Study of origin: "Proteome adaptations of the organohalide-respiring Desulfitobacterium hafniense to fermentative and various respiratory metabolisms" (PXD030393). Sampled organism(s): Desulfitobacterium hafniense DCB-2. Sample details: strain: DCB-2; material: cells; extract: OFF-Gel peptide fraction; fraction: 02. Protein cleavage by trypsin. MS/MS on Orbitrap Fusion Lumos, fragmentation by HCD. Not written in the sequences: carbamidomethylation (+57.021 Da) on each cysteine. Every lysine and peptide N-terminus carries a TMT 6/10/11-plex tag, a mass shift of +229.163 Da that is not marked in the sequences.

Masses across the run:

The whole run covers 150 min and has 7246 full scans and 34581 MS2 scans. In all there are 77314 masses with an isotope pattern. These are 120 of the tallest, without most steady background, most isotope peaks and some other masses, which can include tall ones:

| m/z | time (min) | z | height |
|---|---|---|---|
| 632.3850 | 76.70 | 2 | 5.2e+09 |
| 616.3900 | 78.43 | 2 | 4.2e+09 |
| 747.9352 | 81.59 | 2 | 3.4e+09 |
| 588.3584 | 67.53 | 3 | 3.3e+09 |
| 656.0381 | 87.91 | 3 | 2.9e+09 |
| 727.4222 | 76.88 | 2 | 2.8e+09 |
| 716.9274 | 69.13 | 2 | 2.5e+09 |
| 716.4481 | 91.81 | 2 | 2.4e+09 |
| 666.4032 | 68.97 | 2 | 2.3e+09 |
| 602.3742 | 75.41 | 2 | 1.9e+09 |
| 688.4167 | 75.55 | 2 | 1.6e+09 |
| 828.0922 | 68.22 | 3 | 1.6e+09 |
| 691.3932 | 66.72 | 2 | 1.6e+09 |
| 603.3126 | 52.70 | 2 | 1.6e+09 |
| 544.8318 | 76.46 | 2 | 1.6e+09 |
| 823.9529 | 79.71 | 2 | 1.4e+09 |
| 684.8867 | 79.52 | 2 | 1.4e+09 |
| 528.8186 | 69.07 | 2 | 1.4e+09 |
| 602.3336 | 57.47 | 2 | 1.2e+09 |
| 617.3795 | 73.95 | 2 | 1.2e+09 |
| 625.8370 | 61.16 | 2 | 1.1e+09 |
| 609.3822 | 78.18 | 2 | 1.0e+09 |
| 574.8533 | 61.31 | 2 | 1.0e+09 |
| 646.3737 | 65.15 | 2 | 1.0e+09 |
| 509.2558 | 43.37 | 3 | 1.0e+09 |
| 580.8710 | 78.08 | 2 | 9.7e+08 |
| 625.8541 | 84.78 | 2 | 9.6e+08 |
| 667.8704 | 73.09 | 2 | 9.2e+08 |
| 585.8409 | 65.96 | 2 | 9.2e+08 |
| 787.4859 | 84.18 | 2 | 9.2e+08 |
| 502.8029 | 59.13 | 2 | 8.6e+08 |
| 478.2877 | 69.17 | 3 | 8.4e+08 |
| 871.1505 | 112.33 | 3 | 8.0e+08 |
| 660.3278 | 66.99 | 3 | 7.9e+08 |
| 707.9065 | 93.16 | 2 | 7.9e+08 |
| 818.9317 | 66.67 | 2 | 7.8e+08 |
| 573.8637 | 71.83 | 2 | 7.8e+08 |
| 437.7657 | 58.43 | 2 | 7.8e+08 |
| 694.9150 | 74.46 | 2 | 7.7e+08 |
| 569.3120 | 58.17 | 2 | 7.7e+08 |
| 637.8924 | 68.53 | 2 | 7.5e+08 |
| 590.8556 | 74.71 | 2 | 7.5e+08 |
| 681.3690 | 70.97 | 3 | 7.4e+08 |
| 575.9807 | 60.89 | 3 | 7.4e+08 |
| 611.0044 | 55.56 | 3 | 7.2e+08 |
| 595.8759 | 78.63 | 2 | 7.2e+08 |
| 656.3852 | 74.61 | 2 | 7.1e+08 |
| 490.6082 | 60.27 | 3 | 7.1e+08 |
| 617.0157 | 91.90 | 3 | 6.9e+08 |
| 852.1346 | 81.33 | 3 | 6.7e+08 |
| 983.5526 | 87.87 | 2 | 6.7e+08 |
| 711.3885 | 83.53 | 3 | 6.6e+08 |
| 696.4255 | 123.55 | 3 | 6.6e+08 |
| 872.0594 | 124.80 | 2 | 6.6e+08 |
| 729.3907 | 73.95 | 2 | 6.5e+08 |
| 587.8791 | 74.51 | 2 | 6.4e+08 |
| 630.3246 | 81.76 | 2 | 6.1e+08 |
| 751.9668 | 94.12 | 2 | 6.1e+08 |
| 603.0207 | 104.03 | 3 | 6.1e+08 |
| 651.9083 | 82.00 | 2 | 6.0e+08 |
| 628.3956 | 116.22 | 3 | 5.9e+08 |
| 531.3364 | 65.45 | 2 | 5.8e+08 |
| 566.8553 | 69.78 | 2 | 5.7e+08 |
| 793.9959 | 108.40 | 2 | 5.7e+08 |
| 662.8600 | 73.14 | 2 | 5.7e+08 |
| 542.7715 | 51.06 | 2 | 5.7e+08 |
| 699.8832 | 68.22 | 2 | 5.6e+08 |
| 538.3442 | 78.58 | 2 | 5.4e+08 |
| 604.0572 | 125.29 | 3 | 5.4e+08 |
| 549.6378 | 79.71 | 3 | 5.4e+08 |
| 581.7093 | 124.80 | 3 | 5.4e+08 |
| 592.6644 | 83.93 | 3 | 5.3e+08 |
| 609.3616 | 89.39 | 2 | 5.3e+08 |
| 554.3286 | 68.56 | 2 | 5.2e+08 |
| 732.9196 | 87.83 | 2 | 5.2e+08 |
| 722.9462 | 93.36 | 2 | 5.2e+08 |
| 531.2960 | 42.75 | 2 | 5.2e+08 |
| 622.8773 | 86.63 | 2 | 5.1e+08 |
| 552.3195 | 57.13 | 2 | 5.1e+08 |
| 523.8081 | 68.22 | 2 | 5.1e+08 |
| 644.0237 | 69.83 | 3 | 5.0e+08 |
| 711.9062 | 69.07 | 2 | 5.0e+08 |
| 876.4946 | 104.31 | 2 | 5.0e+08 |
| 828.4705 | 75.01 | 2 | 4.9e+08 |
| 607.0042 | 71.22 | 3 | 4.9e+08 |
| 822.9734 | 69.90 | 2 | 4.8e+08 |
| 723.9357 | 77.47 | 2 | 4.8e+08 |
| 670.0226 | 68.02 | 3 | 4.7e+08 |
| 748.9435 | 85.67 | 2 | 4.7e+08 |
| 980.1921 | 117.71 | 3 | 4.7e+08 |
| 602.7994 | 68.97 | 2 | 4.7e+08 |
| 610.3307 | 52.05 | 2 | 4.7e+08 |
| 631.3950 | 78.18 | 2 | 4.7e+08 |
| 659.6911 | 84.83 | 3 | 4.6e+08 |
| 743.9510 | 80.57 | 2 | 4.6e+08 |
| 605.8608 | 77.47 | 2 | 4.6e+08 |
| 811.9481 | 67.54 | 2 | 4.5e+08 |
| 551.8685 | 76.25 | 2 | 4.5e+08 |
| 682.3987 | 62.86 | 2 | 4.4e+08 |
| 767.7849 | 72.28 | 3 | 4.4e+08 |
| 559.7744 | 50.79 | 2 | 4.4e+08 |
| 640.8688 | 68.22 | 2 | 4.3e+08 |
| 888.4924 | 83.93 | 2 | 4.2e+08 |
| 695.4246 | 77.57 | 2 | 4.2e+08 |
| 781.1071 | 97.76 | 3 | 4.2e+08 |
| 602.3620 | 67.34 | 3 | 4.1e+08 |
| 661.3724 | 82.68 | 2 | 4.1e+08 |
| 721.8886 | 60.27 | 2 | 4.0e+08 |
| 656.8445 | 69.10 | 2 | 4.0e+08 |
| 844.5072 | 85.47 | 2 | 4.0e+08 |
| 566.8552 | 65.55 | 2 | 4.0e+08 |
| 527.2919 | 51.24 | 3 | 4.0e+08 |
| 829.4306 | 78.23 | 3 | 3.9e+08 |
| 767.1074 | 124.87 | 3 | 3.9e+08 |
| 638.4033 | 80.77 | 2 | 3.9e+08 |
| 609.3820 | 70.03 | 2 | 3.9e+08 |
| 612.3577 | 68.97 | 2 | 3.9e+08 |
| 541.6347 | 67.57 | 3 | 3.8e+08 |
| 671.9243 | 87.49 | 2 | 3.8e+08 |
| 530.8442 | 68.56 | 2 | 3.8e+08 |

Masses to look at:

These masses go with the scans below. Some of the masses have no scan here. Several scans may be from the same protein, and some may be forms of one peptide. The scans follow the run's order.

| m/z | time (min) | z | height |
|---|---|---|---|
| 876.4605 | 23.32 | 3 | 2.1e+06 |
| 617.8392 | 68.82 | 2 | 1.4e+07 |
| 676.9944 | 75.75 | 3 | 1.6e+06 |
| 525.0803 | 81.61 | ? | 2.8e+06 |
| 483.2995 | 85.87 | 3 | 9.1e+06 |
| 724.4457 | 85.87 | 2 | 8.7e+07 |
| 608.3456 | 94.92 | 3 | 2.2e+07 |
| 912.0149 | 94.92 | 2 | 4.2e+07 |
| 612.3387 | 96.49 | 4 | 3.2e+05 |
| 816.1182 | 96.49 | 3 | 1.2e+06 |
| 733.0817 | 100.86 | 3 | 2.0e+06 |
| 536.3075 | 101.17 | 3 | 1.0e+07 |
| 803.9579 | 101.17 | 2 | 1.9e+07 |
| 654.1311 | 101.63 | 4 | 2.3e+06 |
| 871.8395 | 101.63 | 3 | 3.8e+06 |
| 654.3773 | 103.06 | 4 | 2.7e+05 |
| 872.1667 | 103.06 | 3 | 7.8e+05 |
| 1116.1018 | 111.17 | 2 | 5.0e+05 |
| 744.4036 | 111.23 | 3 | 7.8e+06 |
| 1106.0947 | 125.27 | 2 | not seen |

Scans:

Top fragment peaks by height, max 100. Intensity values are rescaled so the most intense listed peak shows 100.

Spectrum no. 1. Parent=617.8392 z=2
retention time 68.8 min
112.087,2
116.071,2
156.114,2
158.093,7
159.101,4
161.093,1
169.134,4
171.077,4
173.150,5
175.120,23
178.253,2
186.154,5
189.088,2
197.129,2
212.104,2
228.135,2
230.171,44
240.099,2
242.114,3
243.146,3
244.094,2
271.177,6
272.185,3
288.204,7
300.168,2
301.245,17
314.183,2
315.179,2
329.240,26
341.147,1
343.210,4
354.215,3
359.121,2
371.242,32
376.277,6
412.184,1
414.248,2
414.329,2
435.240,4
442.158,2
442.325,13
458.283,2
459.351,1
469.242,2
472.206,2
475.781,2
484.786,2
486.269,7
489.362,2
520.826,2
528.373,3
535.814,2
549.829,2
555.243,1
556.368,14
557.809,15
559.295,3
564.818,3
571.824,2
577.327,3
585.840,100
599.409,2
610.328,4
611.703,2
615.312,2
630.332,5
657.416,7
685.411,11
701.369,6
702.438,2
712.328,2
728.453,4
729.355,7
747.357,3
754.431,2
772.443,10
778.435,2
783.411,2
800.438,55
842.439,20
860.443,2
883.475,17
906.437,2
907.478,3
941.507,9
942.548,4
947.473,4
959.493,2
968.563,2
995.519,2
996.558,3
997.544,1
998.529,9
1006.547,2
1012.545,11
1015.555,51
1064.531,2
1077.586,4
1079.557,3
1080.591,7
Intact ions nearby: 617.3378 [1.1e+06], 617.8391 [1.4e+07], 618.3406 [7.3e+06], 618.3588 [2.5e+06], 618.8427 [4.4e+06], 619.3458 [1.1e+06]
Peptide: no peptide assigned

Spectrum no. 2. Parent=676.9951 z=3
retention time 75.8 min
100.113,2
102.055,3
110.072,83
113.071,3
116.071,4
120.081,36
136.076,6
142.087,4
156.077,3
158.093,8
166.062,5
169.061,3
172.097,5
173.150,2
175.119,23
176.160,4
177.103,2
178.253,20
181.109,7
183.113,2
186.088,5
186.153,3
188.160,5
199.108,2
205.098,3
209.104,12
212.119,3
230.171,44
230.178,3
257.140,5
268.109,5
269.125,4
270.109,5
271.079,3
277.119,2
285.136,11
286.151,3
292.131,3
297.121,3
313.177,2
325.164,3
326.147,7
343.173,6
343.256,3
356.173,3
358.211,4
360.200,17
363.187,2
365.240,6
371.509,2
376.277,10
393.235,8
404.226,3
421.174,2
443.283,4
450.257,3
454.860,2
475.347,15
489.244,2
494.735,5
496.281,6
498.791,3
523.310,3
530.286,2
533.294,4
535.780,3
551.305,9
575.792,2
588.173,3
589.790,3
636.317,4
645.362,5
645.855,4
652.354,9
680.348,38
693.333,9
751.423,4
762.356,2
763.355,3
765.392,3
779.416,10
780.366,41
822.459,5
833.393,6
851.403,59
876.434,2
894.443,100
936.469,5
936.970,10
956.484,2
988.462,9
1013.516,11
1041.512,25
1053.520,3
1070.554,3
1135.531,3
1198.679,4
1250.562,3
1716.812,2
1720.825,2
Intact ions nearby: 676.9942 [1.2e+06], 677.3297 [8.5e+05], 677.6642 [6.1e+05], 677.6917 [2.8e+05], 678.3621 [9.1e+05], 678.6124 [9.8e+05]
Peptide: YGTEVDFHASGFEGQR
ID confidence: 99%
Source protein: Oxygen sensor histidine kinase NreB (Dhaf_1193, B8G136)
Fragment ions:
- 894.443: b6
- 110.072: immonium H
- 851.403: y8
- 230.171: intact tag
- 780.366: y7
- 680.348: b4
- 120.081: immonium F
- 1041.512: b7
- 175.119: y1
- 360.200: y3
- 209.104: internal HA
- 1013.516: a7
- 285.136: internal FH
- 779.416: b5
- 693.333: y6
- 551.305: b3
- 652.354: a4
- 988.462: y9
- 158.093: y1-NH3
- 393.235: b1
- 181.109: internal HA-CO
- 833.393: y8-H2O
- 343.173: y3-NH3
- 365.240: a1
- 136.076: immonium Y
- 186.088: internal GQ
- 257.140: internal FH-CO
- 494.735: y9(2+)
- 636.317: y5
- 533.294: b3-H2O
- 751.423: a5
- 286.151: y2-NH3
- 356.173: internal FHA
- 1135.531: y10
- 589.790: b8(2+)
- 1250.562: y11
- 102.055: immonium E
- 523.310: a3
- 450.257: b2
- 205.098: internal GF
- 292.131: internal SGF
- 876.434: b6-H2O
- 277.119: internal FE
- 762.356: y7-H2O
- 421.174: internal SGFE
- 489.244: y4
- 177.103: internal GF-CO

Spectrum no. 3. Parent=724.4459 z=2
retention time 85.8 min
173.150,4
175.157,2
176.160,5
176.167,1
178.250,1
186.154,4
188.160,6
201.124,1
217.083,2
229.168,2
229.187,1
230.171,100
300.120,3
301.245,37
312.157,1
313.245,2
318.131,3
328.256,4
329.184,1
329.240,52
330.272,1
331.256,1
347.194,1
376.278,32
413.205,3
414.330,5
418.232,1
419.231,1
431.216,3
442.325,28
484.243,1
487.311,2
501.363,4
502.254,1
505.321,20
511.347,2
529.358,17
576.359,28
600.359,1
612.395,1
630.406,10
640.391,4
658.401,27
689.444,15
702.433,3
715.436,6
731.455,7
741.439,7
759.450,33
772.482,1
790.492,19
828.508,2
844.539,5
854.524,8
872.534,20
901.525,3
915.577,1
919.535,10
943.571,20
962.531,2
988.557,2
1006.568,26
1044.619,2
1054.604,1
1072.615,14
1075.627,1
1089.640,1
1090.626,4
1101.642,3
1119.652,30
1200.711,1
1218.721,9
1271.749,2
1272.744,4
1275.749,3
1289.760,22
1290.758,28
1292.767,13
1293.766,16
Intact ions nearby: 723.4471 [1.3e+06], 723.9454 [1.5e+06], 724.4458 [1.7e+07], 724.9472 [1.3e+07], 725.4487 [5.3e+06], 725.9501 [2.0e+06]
Peptide: VLSETLAEK
ID confidence: 99%
Source protein: Serine hydroxymethyltransferase (glyA, B8FZ69)
Fragment ions:
- 230.171: intact tag
- 329.240: b1
- 301.245: a1
- 759.450: b5
- 376.278: y1
- 1119.652: y8
- 576.359: y3
- 442.325: b2
- 658.401: b4
- 1006.568: y7
- 505.321: y2
- 943.571: b7
- 872.534: b6
- 790.492: y5
- 529.358: b3
- 689.444: y4
- 1072.615: b8
- 630.406: a4
- 919.535: y6
- 854.524: b6-H2O
- 741.439: b5-H2O
- 731.455: a5
- 715.436: p-H2O(2+)
- 844.539: a6
- 414.330: a2
- 640.391: b4-H2O
- 501.363: a3
- 300.120: internal SET-H2O
- 318.131: internal SET
- 901.525: y6-H2O
- 1101.642: y8-H2O
- 431.216: internal LSET
- 988.557: y7-H2O
- 511.347: b3-H2O
- 487.311: y2-H2O
- 1044.619: a8
- 217.083: internal SE
- 772.482: y5-H2O
- 201.124: internal LS
- 915.577: a7
- 1054.604: b8-H2O

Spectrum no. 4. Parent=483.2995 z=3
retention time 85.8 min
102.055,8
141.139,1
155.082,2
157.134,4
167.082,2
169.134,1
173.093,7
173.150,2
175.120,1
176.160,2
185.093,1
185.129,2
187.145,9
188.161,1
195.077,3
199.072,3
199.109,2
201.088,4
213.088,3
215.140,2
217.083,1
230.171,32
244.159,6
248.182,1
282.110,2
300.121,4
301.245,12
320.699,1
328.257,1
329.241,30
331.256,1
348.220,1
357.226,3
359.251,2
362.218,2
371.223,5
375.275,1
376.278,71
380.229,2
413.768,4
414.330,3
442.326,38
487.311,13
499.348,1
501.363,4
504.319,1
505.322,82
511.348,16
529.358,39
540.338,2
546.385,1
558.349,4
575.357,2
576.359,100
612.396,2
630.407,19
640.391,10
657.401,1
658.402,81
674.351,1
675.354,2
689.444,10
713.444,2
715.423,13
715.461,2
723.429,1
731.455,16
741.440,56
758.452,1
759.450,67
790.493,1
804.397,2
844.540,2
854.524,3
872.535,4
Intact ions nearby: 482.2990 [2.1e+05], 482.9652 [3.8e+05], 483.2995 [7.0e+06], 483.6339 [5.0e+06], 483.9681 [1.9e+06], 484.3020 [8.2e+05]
The same neutral mass as scan 3, at another charge and at about the same time. Shared peaks include scan 3's b4, b5, b6, y1, y2, y3, y4 and y5.
Peptide: VLSETLAEK
ID confidence: 99%
Source protein: Serine hydroxymethyltransferase (glyA, B8FZ69)
Fragment ions:
- 576.359: y3
- 505.322: y2
- 658.402: b4
- 376.278: y1
- 759.450: b5
- 741.440: b5-H2O
- 529.358: b3
- 442.326: b2
- 230.171: intact tag
- 329.241: b1
- 630.407: a4
- 511.348: b3-H2O
- 731.455: a5
- 487.311: y2-H2O
- 301.245: a1
- 689.444: y4
- 640.391: b4-H2O
- 187.145: internal TL-CO
- 102.055: immonium E
- 173.093: internal AE-CO
- 244.159: y2-H2O(2+)
- 872.535: b6
- 558.349: y3-H2O
- 157.134: internal LA-CO
- 201.088: internal AE
- 501.363: a3
- 414.330: a2
- 854.524: b6-H2O
- 199.072: internal SE-H2O
- 185.129: internal LA
- 844.540: a6
- 215.140: internal TL
- 359.251: y1-NH3
- 790.493: y5
- 217.083: internal SE

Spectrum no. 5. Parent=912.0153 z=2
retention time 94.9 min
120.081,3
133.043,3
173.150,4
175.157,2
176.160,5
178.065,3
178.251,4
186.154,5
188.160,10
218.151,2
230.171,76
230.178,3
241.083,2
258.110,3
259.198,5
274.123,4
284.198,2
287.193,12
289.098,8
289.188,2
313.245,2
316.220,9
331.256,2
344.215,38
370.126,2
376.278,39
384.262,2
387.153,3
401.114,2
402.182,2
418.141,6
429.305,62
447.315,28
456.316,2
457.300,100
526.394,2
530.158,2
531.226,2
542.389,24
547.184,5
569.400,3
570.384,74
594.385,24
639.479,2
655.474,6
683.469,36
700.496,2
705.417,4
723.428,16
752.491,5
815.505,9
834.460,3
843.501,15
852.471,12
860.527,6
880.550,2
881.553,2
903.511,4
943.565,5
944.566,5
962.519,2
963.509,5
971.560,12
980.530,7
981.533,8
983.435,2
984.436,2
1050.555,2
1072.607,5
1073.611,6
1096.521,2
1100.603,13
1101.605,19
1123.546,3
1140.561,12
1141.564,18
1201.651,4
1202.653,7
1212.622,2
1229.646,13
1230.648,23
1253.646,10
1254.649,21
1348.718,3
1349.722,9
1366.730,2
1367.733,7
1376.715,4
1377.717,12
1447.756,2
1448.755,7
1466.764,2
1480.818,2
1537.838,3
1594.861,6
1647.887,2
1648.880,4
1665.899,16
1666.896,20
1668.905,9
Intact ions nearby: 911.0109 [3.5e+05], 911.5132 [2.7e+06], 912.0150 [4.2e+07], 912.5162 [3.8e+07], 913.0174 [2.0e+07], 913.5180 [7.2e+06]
Peptide: GGLILCQEEFAK
ID confidence: 99%
Source protein: Serine hydroxymethyltransferase (glyA, B8FZ69)
Fragment ions:
- 457.300: b3
- 230.171: intact tag
- 570.384: b4
- 429.305: a3
- 376.278: y1
- 344.215: b2
- 683.469: b5
- 447.315: y2
- 594.385: y3
- 542.389: a4
- 723.428: y4
- 843.501: b6
- 1100.603: b8
- 1229.646: b9
- 852.471: y5
- 287.193: b1
- 1140.561: y7
- 971.560: b7
- 1253.646: y8
- 815.505: a6
- 316.220: a2
- 289.098: internal CQ
- 981.533: y6 13C
- 980.530: y6
- 418.141: internal CQE
- 655.474: a5
- 259.198: a1
- 963.509: y6-NH3
- 944.566: a7 13C
- 943.565: a7
- 1072.607: a8
- 547.184: internal CQEE
- 1201.651: a9
- 705.417: y4-H2O
- 1376.715: b10
- 274.123: internal LC
- 834.460: y5-H2O
- 387.153: internal QEE
- 133.043: immonium C(cam)
- 258.110: internal QE
- 120.081: immonium F
- 1348.718: y9-H2O
- 402.182: internal LCQ
- 1366.730: y9
- 962.519: y6-H2O
- 531.226: internal LCQE
- 1447.756: b11
- 284.198: internal GLI
- 1212.622: b9-NH3

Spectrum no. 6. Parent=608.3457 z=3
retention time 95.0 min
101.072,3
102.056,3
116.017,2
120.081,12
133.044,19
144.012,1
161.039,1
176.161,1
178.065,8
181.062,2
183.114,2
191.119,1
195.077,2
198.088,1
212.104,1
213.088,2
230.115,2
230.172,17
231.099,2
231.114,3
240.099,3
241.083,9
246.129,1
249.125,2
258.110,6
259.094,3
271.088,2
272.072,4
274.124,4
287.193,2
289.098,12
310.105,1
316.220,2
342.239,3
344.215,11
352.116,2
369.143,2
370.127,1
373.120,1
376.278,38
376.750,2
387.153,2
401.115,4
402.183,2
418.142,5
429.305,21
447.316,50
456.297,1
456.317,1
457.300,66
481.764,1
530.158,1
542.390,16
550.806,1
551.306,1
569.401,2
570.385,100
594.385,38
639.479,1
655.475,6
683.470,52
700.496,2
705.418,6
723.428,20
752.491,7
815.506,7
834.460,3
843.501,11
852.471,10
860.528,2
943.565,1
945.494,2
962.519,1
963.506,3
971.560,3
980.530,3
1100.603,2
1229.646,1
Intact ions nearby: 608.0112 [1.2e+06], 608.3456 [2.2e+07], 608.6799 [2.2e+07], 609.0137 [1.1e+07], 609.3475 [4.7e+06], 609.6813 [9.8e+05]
The same neutral mass as scan 5, at another charge and at about the same time. The peaks in common include that scan's b8, b9, y1, y2, y3, y4, y5 and y6.
Peptide: GGLILCQEEFAK
ID confidence: 99%
Source protein: Serine hydroxymethyltransferase (glyA, B8FZ69)
Fragment ions:
- 570.385: b4
- 457.300: b3
- 683.470: b5
- 447.316: y2
- 376.278: y1
- 594.385: y3
- 429.305: a3
- 723.428: y4
- 133.044: immonium C(cam)
- 230.172: intact tag
- 542.390: a4
- 120.081: immonium F
- 289.098: internal CQ
- 843.501: b6
- 344.215: b2
- 852.471: y5
- 241.083: internal EE-H2O
- 815.506: a6
- 258.110: internal QE
- 705.418: y4-H2O
- 655.475: a5
- 418.142: internal CQE
- 274.124: internal LC
- 834.460: y5-H2O
- 963.506: y6-NH3
- 971.560: b7
- 101.072: immonium Q
- 240.099: internal QE-H2O
- 259.094: internal EE
- 980.530: y6
- 102.056: immonium E
- 369.143: internal QEE-H2O
- 230.115: internal QE-CO
- 287.193: b1
- 1100.603: b8
- 387.153: internal QEE
- 316.220: a2
- 231.099: internal EE-CO
- 402.183: internal LCQ
- 943.565: a7
- 1229.646: b9
- 481.764: y6-H2O(2+)
- 246.129: internal LC-CO
- 962.519: y6-H2O

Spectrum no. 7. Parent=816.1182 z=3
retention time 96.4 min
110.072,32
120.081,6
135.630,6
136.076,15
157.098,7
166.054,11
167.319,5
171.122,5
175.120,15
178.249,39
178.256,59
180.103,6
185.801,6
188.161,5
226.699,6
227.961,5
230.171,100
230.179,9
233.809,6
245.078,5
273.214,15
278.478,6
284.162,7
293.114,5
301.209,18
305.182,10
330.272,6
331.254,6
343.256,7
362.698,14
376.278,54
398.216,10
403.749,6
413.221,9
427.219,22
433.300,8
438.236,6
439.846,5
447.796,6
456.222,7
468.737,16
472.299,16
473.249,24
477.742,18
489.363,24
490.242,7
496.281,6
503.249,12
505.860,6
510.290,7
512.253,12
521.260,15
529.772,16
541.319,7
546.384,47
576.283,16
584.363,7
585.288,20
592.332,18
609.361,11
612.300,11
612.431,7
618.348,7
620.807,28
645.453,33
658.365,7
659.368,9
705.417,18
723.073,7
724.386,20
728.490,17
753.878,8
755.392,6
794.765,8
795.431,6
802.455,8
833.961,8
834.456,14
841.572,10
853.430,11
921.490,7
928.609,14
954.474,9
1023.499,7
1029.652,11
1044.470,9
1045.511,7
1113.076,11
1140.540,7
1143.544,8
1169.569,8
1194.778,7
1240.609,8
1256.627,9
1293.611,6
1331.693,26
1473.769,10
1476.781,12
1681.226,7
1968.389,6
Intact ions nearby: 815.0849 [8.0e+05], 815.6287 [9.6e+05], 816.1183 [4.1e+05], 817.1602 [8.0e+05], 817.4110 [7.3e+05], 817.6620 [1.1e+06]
Peptide: ELHDETSQALTSLM[+15.9949]VGLK
ID confidence: 98%
Source protein: Oxygen sensor histidine kinase NreB (Dhaf_1193, B8G136)
Fragment ions:
- 230.171: intact tag
- 376.278: y1
- 546.384: y3
- 645.453: y4
- 110.072: immonium H
- 620.807: b9(2+)
- 489.363: y2
- 427.219: b5(2+)
- 724.386: b4
- 585.288: b8(2+)
- 477.742: b6(2+)
- 728.490: y5-CH4SO
- 468.737: b6-H2O(2+)
- 472.299: b2
- 576.283: b8-H2O(2+)
- 521.260: b7(2+)
- 928.609: y7-CH4SO
- 362.698: b4(2+)
- 512.253: b7-H2O(2+)
- 853.430: b5
- 609.361: b3
- 1029.652: y8-CH4SO
- 612.300: b9-NH3(2+)
- 305.182: b3(2+)
- 841.572: y6-CH4SO
- 954.474: b6
- 1240.609: b9
- 1169.569: b8
- 1023.499: b7-H2O

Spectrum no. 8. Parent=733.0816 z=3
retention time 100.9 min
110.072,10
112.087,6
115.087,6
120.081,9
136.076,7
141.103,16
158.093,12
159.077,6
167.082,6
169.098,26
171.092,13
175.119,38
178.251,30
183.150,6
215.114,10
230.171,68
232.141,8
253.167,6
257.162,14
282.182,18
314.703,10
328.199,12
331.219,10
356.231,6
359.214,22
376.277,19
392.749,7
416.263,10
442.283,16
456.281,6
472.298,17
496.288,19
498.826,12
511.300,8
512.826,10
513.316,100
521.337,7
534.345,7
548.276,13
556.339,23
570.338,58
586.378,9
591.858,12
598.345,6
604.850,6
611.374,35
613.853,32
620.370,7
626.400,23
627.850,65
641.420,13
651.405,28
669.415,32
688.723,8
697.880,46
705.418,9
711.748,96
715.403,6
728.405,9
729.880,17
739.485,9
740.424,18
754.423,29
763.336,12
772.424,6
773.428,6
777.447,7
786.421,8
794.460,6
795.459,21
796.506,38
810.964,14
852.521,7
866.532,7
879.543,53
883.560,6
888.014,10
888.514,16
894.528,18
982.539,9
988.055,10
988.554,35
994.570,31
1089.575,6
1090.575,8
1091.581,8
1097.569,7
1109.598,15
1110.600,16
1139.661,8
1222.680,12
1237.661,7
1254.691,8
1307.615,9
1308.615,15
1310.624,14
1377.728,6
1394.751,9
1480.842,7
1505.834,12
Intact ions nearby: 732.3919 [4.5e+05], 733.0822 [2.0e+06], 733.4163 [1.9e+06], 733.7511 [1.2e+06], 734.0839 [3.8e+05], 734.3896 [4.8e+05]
Peptide: ELRPSVLDDM[+15.9949]GLIPALGR
ID confidence: 99%
Source protein: Oxygen sensor histidine kinase NreB (Dhaf_1193, B8G136)
Fragment ions:
- 513.316: y5
- 711.748: p-CH4SO(3+)
- 230.171: intact tag
- 627.850: b9(2+)
- 570.338: b8(2+)
- 879.543: y9-CH4SO
- 796.506: y8
- 175.119: y1
- 611.374: b3-NH3
- 994.570: y10-CH4SO
- 626.400: y6
- 359.214: b1
- 795.459: b5-NH3
- 496.288: y5-NH3
- 894.528: b6-NH3
- 282.182: internal IPA
- 729.880: b11(2+)
- 472.298: b2
- 1110.600: y11-CH4SO 13C
- 1109.598: y11-CH4SO
- 257.162: y5(2+)
- 328.199: y3-NH3
- 1222.680: y12-CH4SO
- 158.093: y1-NH3
- 1505.834: y15-CH4SO
- 215.114: y2-NH3
- 331.219: a1
- 314.703: b3(2+)
- 416.263: y4
- 512.826: b7(2+)
- 739.485: y7
- 1394.751: b11-CH4SO
- 1254.691: b9
- 1139.661: b8
- 786.421: b12(2+)
- 232.141: y2
- 1237.661: b9-NH3
- 112.087: immonium R-NH3
- 456.281: b6(2+)

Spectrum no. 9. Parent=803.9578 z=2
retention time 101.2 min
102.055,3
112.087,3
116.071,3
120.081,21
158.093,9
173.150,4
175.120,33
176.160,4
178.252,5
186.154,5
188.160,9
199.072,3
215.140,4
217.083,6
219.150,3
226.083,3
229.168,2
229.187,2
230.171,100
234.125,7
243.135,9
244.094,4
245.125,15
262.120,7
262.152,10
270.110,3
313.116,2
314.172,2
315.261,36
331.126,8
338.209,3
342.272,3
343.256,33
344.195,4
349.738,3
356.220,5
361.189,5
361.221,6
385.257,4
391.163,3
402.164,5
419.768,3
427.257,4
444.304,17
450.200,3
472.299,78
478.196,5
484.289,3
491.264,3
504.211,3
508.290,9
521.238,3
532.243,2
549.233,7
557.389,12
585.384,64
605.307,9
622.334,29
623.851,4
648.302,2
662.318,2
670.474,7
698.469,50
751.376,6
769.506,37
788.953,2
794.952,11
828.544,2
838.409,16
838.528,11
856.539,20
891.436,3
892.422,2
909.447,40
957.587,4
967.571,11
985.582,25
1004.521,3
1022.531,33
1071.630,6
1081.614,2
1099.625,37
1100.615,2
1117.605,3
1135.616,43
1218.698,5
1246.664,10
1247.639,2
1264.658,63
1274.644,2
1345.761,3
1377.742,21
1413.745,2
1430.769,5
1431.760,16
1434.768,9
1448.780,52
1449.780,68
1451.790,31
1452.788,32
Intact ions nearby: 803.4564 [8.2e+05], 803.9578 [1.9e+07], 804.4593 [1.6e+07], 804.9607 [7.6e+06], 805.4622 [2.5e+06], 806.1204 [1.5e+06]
Peptide: IELIASENFVSR
ID confidence: 99%
Source protein: Serine hydroxymethyltransferase (glyA, B8FZ69)
Fragment ions:
- 230.171: intact tag
- 472.299: b2
- 585.384: b3
- 1264.658: y11
- 698.469: b4
- 1135.616: y10
- 909.447: y8
- 769.506: b5
- 1099.625: b8
- 315.261: a1
- 1022.531: y9
- 175.120: y1
- 343.256: b1
- 622.334: y5
- 985.582: b7
- 120.081: immonium F
- 856.539: b6
- 444.304: a2
- 838.409: y7
- 245.125: y2-NH3
- 557.389: a3
- 838.528: b6-H2O
- 967.571: b7-H2O
- 794.952: p-H2O(2+)
- 262.152: y2
- 605.307: y5-NH3
- 508.290: y4
- 158.093: y1-NH3
- 243.135: internal EL
- 331.126: internal SEN
- 262.120: internal NF
- 234.125: internal NF-CO
- 670.474: a4
- 1071.630: a8
- 361.221: y3
- 751.376: y6
- 217.083: internal SE
- 356.220: internal ELI
- 402.164: internal ASEN
- 478.196: internal SENF
- 361.189: internal NFV
- 344.195: y3-NH3
- 957.587: a7
- 244.094: internal EN
- 215.140: internal EL-CO
- 427.257: internal ELIA
- 1345.761: b10
- 891.436: y8-H2O
- 338.209: internal ELI-H2O
- 1117.605: y10-H2O
- 112.087: immonium R-NH3
- 199.072: internal SE-H2O
- 102.055: immonium E
- 491.264: y4-NH3
- 391.163: internal ENF
- 1004.521: y9-H2O
- 226.083: internal EN-H2O
- 828.544: a6
- 1081.614: b8-H2O
- 313.116: internal SEN-H2O
- 892.422: y8-NH3
- 1247.639: y11-NH3

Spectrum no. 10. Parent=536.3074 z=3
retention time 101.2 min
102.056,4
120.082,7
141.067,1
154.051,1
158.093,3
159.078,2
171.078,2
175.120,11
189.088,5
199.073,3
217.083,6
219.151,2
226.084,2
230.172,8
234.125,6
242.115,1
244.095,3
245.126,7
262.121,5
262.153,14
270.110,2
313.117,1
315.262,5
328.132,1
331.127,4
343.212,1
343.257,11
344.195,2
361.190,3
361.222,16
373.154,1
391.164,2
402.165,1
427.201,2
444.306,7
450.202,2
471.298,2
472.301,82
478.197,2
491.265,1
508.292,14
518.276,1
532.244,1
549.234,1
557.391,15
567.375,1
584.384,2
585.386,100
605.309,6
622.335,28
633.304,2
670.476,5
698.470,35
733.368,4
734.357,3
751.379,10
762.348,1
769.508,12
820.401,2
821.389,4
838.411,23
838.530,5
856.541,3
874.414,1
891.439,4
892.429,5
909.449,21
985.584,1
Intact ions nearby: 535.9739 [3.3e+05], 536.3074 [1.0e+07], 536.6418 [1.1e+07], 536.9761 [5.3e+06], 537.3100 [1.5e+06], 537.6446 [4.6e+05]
Same neutral mass as scan 9, in a different charge state and at about the same time. Shared peaks include scan 9's y1, y2, y3, y4, y5, y6, y7 and y8.
Peptide: IELIASENFVSR
ID confidence: 99%
Source protein: Serine hydroxymethyltransferase (glyA, B8FZ69)
Fragment ions:
- 585.386: b3
- 472.301: b2
- 698.470: b4
- 622.335: y5
- 838.411: y7
- 909.449: y8
- 361.222: y3
- 557.391: a3
- 262.153: y2
- 508.292: y4
- 769.508: b5
- 175.120: y1
- 343.257: b1
- 751.379: y6
- 230.172: intact tag
- 120.082: immonium F
- 444.306: a2
- 245.126: y2-NH3
- 605.309: y5-NH3
- 217.083: internal SE
- 234.125: internal NF-CO
- 189.088: internal SE-CO
- 838.530: b6-H2O
- 315.262: a1
- 892.429: y8-NH3
- 670.476: a4
- 262.121: internal NF
- 331.127: internal SEN
- 733.368: y6-H2O
- 891.439: y8-H2O
- 102.056: immonium E
- 821.389: y7-NH3
- 734.357: y6-NH3
- 158.093: y1-NH3
- 199.073: internal SE-H2O
- 244.095: internal EN
- 856.541: b6
- 361.190: internal NFV
- 478.197: internal SENF
- 344.195: y3-NH3
- 226.084: internal EN-H2O
- 820.401: y7-H2O
- 159.078: internal AS
- 391.164: internal ENF
- 141.067: internal AS-H2O
- 373.154: internal ENF-H2O
- 567.375: b3-H2O
- 985.584: b7
- 343.212: y3-H2O
- 313.117: internal SEN-H2O
- 402.165: internal ASEN
- 491.265: y4-NH3

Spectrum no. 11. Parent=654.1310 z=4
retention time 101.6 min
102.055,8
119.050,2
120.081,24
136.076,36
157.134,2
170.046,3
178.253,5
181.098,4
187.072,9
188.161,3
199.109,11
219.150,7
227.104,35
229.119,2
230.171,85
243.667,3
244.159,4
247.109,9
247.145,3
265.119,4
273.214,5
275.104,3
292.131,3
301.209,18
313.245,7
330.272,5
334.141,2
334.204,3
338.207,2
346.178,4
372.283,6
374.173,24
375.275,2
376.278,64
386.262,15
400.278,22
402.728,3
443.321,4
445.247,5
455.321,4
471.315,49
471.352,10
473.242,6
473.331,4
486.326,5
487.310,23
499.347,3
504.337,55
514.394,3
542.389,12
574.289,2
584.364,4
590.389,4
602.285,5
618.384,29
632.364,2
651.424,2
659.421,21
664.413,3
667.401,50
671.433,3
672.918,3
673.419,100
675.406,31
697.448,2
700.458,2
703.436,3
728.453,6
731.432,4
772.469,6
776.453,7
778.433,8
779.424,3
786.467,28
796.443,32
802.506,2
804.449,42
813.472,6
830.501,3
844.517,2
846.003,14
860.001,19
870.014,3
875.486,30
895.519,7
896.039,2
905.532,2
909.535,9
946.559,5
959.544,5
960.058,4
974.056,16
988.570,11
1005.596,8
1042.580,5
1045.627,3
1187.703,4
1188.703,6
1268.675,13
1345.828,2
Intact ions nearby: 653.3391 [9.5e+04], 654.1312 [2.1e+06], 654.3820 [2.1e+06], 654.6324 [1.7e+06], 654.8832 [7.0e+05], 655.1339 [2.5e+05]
Peptide: AVAFGEALKPEFVEYQK
ID confidence: 99%
Source protein: Serine hydroxymethyltransferase (glyA, B8FZ69)
Fragment ions:
- 673.419: b9(2+)
- 230.171: intact tag
- 376.278: y1
- 504.337: y2
- 667.401: y3
- 471.315: b3
- 804.449: b6
- 136.076: immonium Y
- 227.104: internal PE
- 796.443: y4
- 675.406: b5
- 875.486: b7
- 618.384: b4
- 786.467: b11(2+)
- 120.081: immonium F
- 374.173: internal PEF
- 487.310: y2-NH3
- 400.278: b2
- 860.001: b12(2+)
- 301.209: b1
- 974.056: b14(2+)
- 1268.675: y8
- 542.389: internal ALK
- 988.570: b8
- 199.109: internal PE-CO
- 471.352: internal LK
- 187.072: internal GE
- 909.535: b13(2+)
- 778.433: y4-H2O
- 102.055: immonium E
- 776.453: a6
- 895.519: y5
- 219.150: internal FV-CO
- 813.472: y9(2+)
- 372.283: a2
- 473.242: internal PEFV
- 273.214: a1
- 602.285: internal PEFVE
- 486.326: y2-H2O
- 1042.580: y6
- 590.389: a4
- 584.364: internal KPE
- 244.159: y2-NH3(2+)
- 731.432: internal KPEF
- 443.321: a3
- 455.321: internal KP
- 870.014: y10(2+)
- 779.424: y4-NH3
- 247.145: internal FV
- 292.131: internal YQ
- 664.413: b9-H2O(2+)
- 334.204: y3(2+)
- 671.433: internal EALK
- 905.532: y11(2+)
- 334.141: internal FGE
- 1345.828: b9
- 229.119: internal VE
- 697.448: internal LKPE

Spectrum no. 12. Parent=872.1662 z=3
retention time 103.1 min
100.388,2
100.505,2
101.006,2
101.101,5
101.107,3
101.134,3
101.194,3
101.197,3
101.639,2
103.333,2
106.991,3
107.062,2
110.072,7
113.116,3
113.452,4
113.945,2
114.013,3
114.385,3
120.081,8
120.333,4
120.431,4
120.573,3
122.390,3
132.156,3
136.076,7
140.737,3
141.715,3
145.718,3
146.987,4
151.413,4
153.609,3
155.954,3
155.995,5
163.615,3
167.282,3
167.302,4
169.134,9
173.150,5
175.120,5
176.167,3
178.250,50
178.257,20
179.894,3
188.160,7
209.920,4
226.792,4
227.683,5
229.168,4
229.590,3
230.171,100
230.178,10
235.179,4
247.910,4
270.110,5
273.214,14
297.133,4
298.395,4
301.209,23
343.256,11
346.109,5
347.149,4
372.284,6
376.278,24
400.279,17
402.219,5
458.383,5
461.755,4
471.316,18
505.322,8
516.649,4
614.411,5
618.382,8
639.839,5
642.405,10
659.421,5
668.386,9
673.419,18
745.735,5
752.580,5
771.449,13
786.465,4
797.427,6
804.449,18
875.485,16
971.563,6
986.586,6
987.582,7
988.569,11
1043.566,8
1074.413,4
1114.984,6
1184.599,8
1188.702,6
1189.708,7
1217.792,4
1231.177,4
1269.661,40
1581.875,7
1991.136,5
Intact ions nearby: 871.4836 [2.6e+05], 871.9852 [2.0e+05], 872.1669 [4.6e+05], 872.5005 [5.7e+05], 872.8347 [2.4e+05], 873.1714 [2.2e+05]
Against scan 11, the neutral mass is about 0.98 Da heavier. Recurring here: that scan's b3, b4, b6, b7, b8, b9(2+), b11(2+) and y1. Shifted by that mass: scan 11's y2 to 505.322, y3 to 668.386, y4 to 797.427, y6 to 1043.566, y8 to 1269.661.
Peptide: AVAFGEALKPEFVEYQ[+0.9840]K
ID confidence: 99%
Source protein: Serine hydroxymethyltransferase (glyA, B8FZ69)
Fragment ions:
- 230.171: intact tag
- 1269.661: y8
- 376.278: y1
- 301.209: b1
- 673.419: b9(2+)
- 471.316: b3
- 804.449: b6
- 400.279: b2
- 875.485: b7
- 273.214: a1
- 988.569: b8
- 668.386: y3
- 120.081: immonium F
- 1043.566: y6
- 505.322: y2
- 618.382: b4
- 136.076: immonium Y
- 372.284: a2
- 797.427: y4
- 786.465: b11(2+)

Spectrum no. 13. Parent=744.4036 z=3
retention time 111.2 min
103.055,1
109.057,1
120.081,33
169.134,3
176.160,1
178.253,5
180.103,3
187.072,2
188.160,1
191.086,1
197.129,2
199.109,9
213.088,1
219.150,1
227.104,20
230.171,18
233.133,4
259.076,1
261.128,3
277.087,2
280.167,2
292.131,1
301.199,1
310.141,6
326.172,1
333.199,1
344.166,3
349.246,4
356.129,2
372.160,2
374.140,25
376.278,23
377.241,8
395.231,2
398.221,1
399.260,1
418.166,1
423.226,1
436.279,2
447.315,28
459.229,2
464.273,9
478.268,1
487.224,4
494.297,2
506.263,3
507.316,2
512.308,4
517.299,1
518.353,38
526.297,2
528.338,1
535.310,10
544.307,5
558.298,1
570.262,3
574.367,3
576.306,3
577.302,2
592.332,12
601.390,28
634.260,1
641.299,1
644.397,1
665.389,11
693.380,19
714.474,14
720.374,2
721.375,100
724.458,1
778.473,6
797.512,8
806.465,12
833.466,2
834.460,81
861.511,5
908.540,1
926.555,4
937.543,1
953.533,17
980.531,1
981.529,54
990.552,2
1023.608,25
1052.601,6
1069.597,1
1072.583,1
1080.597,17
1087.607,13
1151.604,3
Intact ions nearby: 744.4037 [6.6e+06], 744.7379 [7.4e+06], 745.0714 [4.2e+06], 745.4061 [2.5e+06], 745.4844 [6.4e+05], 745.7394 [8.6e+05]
Peptide: FSAGELFVPEM[+15.9949]LM[+15.9949]AAK
ID confidence: 99%
Source protein: Cobalamin B12-binding domain protein (Dhaf_4611, B8FXL1)
Fragment ions:
- 721.375: b5
- 834.460: b6
- 981.529: b7
- 518.353: y3
- 120.081: immonium F
- 447.315: y2
- 601.390: y4-CH4SO
- 374.140: internal PEM[+15.9949]
- 376.278: y1
- 227.104: internal PE
- 693.380: a5
- 230.171: intact tag
- 1080.597: b8
- 953.533: a7
- 714.474: y5-CH4SO
- 1087.607: y8-CH4SO
- 806.465: a6
- 592.332: b4
- 665.389: y4
- 535.310: b3
- 464.273: b2
- 199.109: internal PE-CO
- 377.241: b1
- 1052.601: a8
- 778.473: y5
- 544.307: y8-CH4SO(2+)
- 861.511: y6-CH4SO
- 233.133: internal M[+15.9949]L-CO
- 487.224: internal PEM[+15.9949]L
- 349.246: a1
- 261.128: internal M[+15.9949]L
- 1151.604: y8
- 576.306: y8(2+)
- 169.134: internal VP-CO
- 507.316: a3
- 197.129: internal VP
- 277.087: internal EM[+15.9949]
- 990.552: y7-CH4SO
- 436.279: a2
- 356.129: internal PEM[+15.9949]-H2O
- 187.072: internal GE
- 259.076: internal EM[+15.9949]-H2O
- 634.260: internal PEM[+15.9949]LM[+15.9949]
- 326.172: internal VPE
- 333.199: y4(2+)
- 517.299: b3-H2O
- 301.199: y4-CH4SO(2+)

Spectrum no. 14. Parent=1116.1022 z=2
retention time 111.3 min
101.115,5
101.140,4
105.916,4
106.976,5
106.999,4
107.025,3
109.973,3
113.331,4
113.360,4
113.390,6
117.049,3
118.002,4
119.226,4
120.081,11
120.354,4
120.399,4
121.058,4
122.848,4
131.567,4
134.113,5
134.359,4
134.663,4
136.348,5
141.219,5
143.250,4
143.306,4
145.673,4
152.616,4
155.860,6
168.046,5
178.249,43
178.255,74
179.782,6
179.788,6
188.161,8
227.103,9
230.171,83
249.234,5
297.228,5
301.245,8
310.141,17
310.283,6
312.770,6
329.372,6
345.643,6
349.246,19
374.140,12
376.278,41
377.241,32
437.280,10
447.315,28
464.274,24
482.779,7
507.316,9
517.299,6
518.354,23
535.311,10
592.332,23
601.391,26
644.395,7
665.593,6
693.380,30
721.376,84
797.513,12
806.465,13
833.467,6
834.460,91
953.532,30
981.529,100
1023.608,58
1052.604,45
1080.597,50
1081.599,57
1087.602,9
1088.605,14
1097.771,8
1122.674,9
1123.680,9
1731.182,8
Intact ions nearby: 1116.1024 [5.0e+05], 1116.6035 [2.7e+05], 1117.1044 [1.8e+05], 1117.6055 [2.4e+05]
The same neutral mass as scan 13, in a different charge state and at about the same time. Shared peaks include scan 13's b4, b5, b6, b7, b8, y1, y2 and y3.
Peptide: FSAGELFVPEM[+15.9949]LM[+15.9949]AAK
ID confidence: 99%
Source protein: Cobalamin B12-binding domain protein (Dhaf_4611, B8FXL1)
Fragment ions:
- 981.529: b7
- 834.460: b6
- 721.376: b5
- 230.171: intact tag
- 1081.599: b8 13C
- 1080.597: b8
- 1052.604: a8
- 376.278: y1
- 377.241: b1
- 953.532: a7
- 693.380: a5
- 447.315: y2
- 601.391: y4-CH4SO
- 464.274: b2
- 518.354: y3
- 592.332: b4
- 349.246: a1
- 806.465: a6
- 374.140: internal PEM[+15.9949]
- 120.081: immonium F
- 535.311: b3
- 1087.602: y8-CH4SO
- 227.103: internal PE
- 507.316: a3
- 517.299: b3-H2O

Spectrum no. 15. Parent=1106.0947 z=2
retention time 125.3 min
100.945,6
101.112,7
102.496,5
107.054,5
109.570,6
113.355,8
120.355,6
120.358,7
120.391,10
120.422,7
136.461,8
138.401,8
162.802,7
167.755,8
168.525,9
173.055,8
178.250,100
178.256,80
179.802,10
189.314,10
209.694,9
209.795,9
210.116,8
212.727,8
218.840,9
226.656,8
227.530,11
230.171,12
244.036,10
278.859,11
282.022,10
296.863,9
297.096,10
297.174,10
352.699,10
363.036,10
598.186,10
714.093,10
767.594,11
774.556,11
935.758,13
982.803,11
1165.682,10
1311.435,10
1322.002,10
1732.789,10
Peptide: unassigned

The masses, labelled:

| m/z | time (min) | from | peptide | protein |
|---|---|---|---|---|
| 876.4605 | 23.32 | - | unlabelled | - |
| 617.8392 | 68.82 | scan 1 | unlabelled | - |
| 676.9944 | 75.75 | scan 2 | YGTEVDFHASGFEGQR | Oxygen sensor histidine kinase NreB (B8G136) |
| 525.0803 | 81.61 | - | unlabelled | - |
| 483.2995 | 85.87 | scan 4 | VLSETLAEK | glyA |
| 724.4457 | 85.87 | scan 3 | VLSETLAEK | glyA |
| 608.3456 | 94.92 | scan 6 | GGLILCQEEFAK | glyA |
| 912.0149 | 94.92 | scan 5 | GGLILCQEEFAK | glyA |
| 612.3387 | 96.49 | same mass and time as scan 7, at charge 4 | ELHDETSQALTSLM[+15.9949]VGLK | Oxygen sensor histidine kinase NreB (B8G136) |
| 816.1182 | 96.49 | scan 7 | ELHDETSQALTSLM[+15.9949]VGLK | Oxygen sensor histidine kinase NreB (B8G136) |
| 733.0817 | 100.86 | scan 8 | ELRPSVLDDM[+15.9949]GLIPALGR | Oxygen sensor histidine kinase NreB (B8G136) |
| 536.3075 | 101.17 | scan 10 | IELIASENFVSR | glyA |
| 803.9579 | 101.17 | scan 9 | IELIASENFVSR | glyA |
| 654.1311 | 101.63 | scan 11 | AVAFGEALKPEFVEYQK | glyA |
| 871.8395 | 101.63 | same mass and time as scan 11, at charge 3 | AVAFGEALKPEFVEYQK | glyA |
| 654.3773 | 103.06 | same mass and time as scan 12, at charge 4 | AVAFGEALKPEFVEYQ[+0.9840]K | glyA |
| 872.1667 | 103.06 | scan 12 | AVAFGEALKPEFVEYQ[+0.9840]K | glyA |
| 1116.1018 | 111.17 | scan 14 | FSAGELFVPEM[+15.9949]LM[+15.9949]AAK | Cobalamin B12-binding domain protein (B8FXL1) |
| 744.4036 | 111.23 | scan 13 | FSAGELFVPEM[+15.9949]LM[+15.9949]AAK | Cobalamin B12-binding domain protein (B8FXL1) |
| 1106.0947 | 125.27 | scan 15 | unlabelled | - |

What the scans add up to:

- Scans 2, 7 and 8: 3 peptides of Oxygen sensor histidine kinase NreB (Dhaf_1193, B8G136). These scans cover residues 288-305, 340-357 and 366-381 of its 497 residues.
- Scans 3, 4, 5, 6, 9, 10, 11 and 12: 4 peptides of Serine hydroxymethyltransferase (glyA, B8FZ69). These scans cover residues 30-41, 237-248, 271-287 and 295-303 of its 417 residues.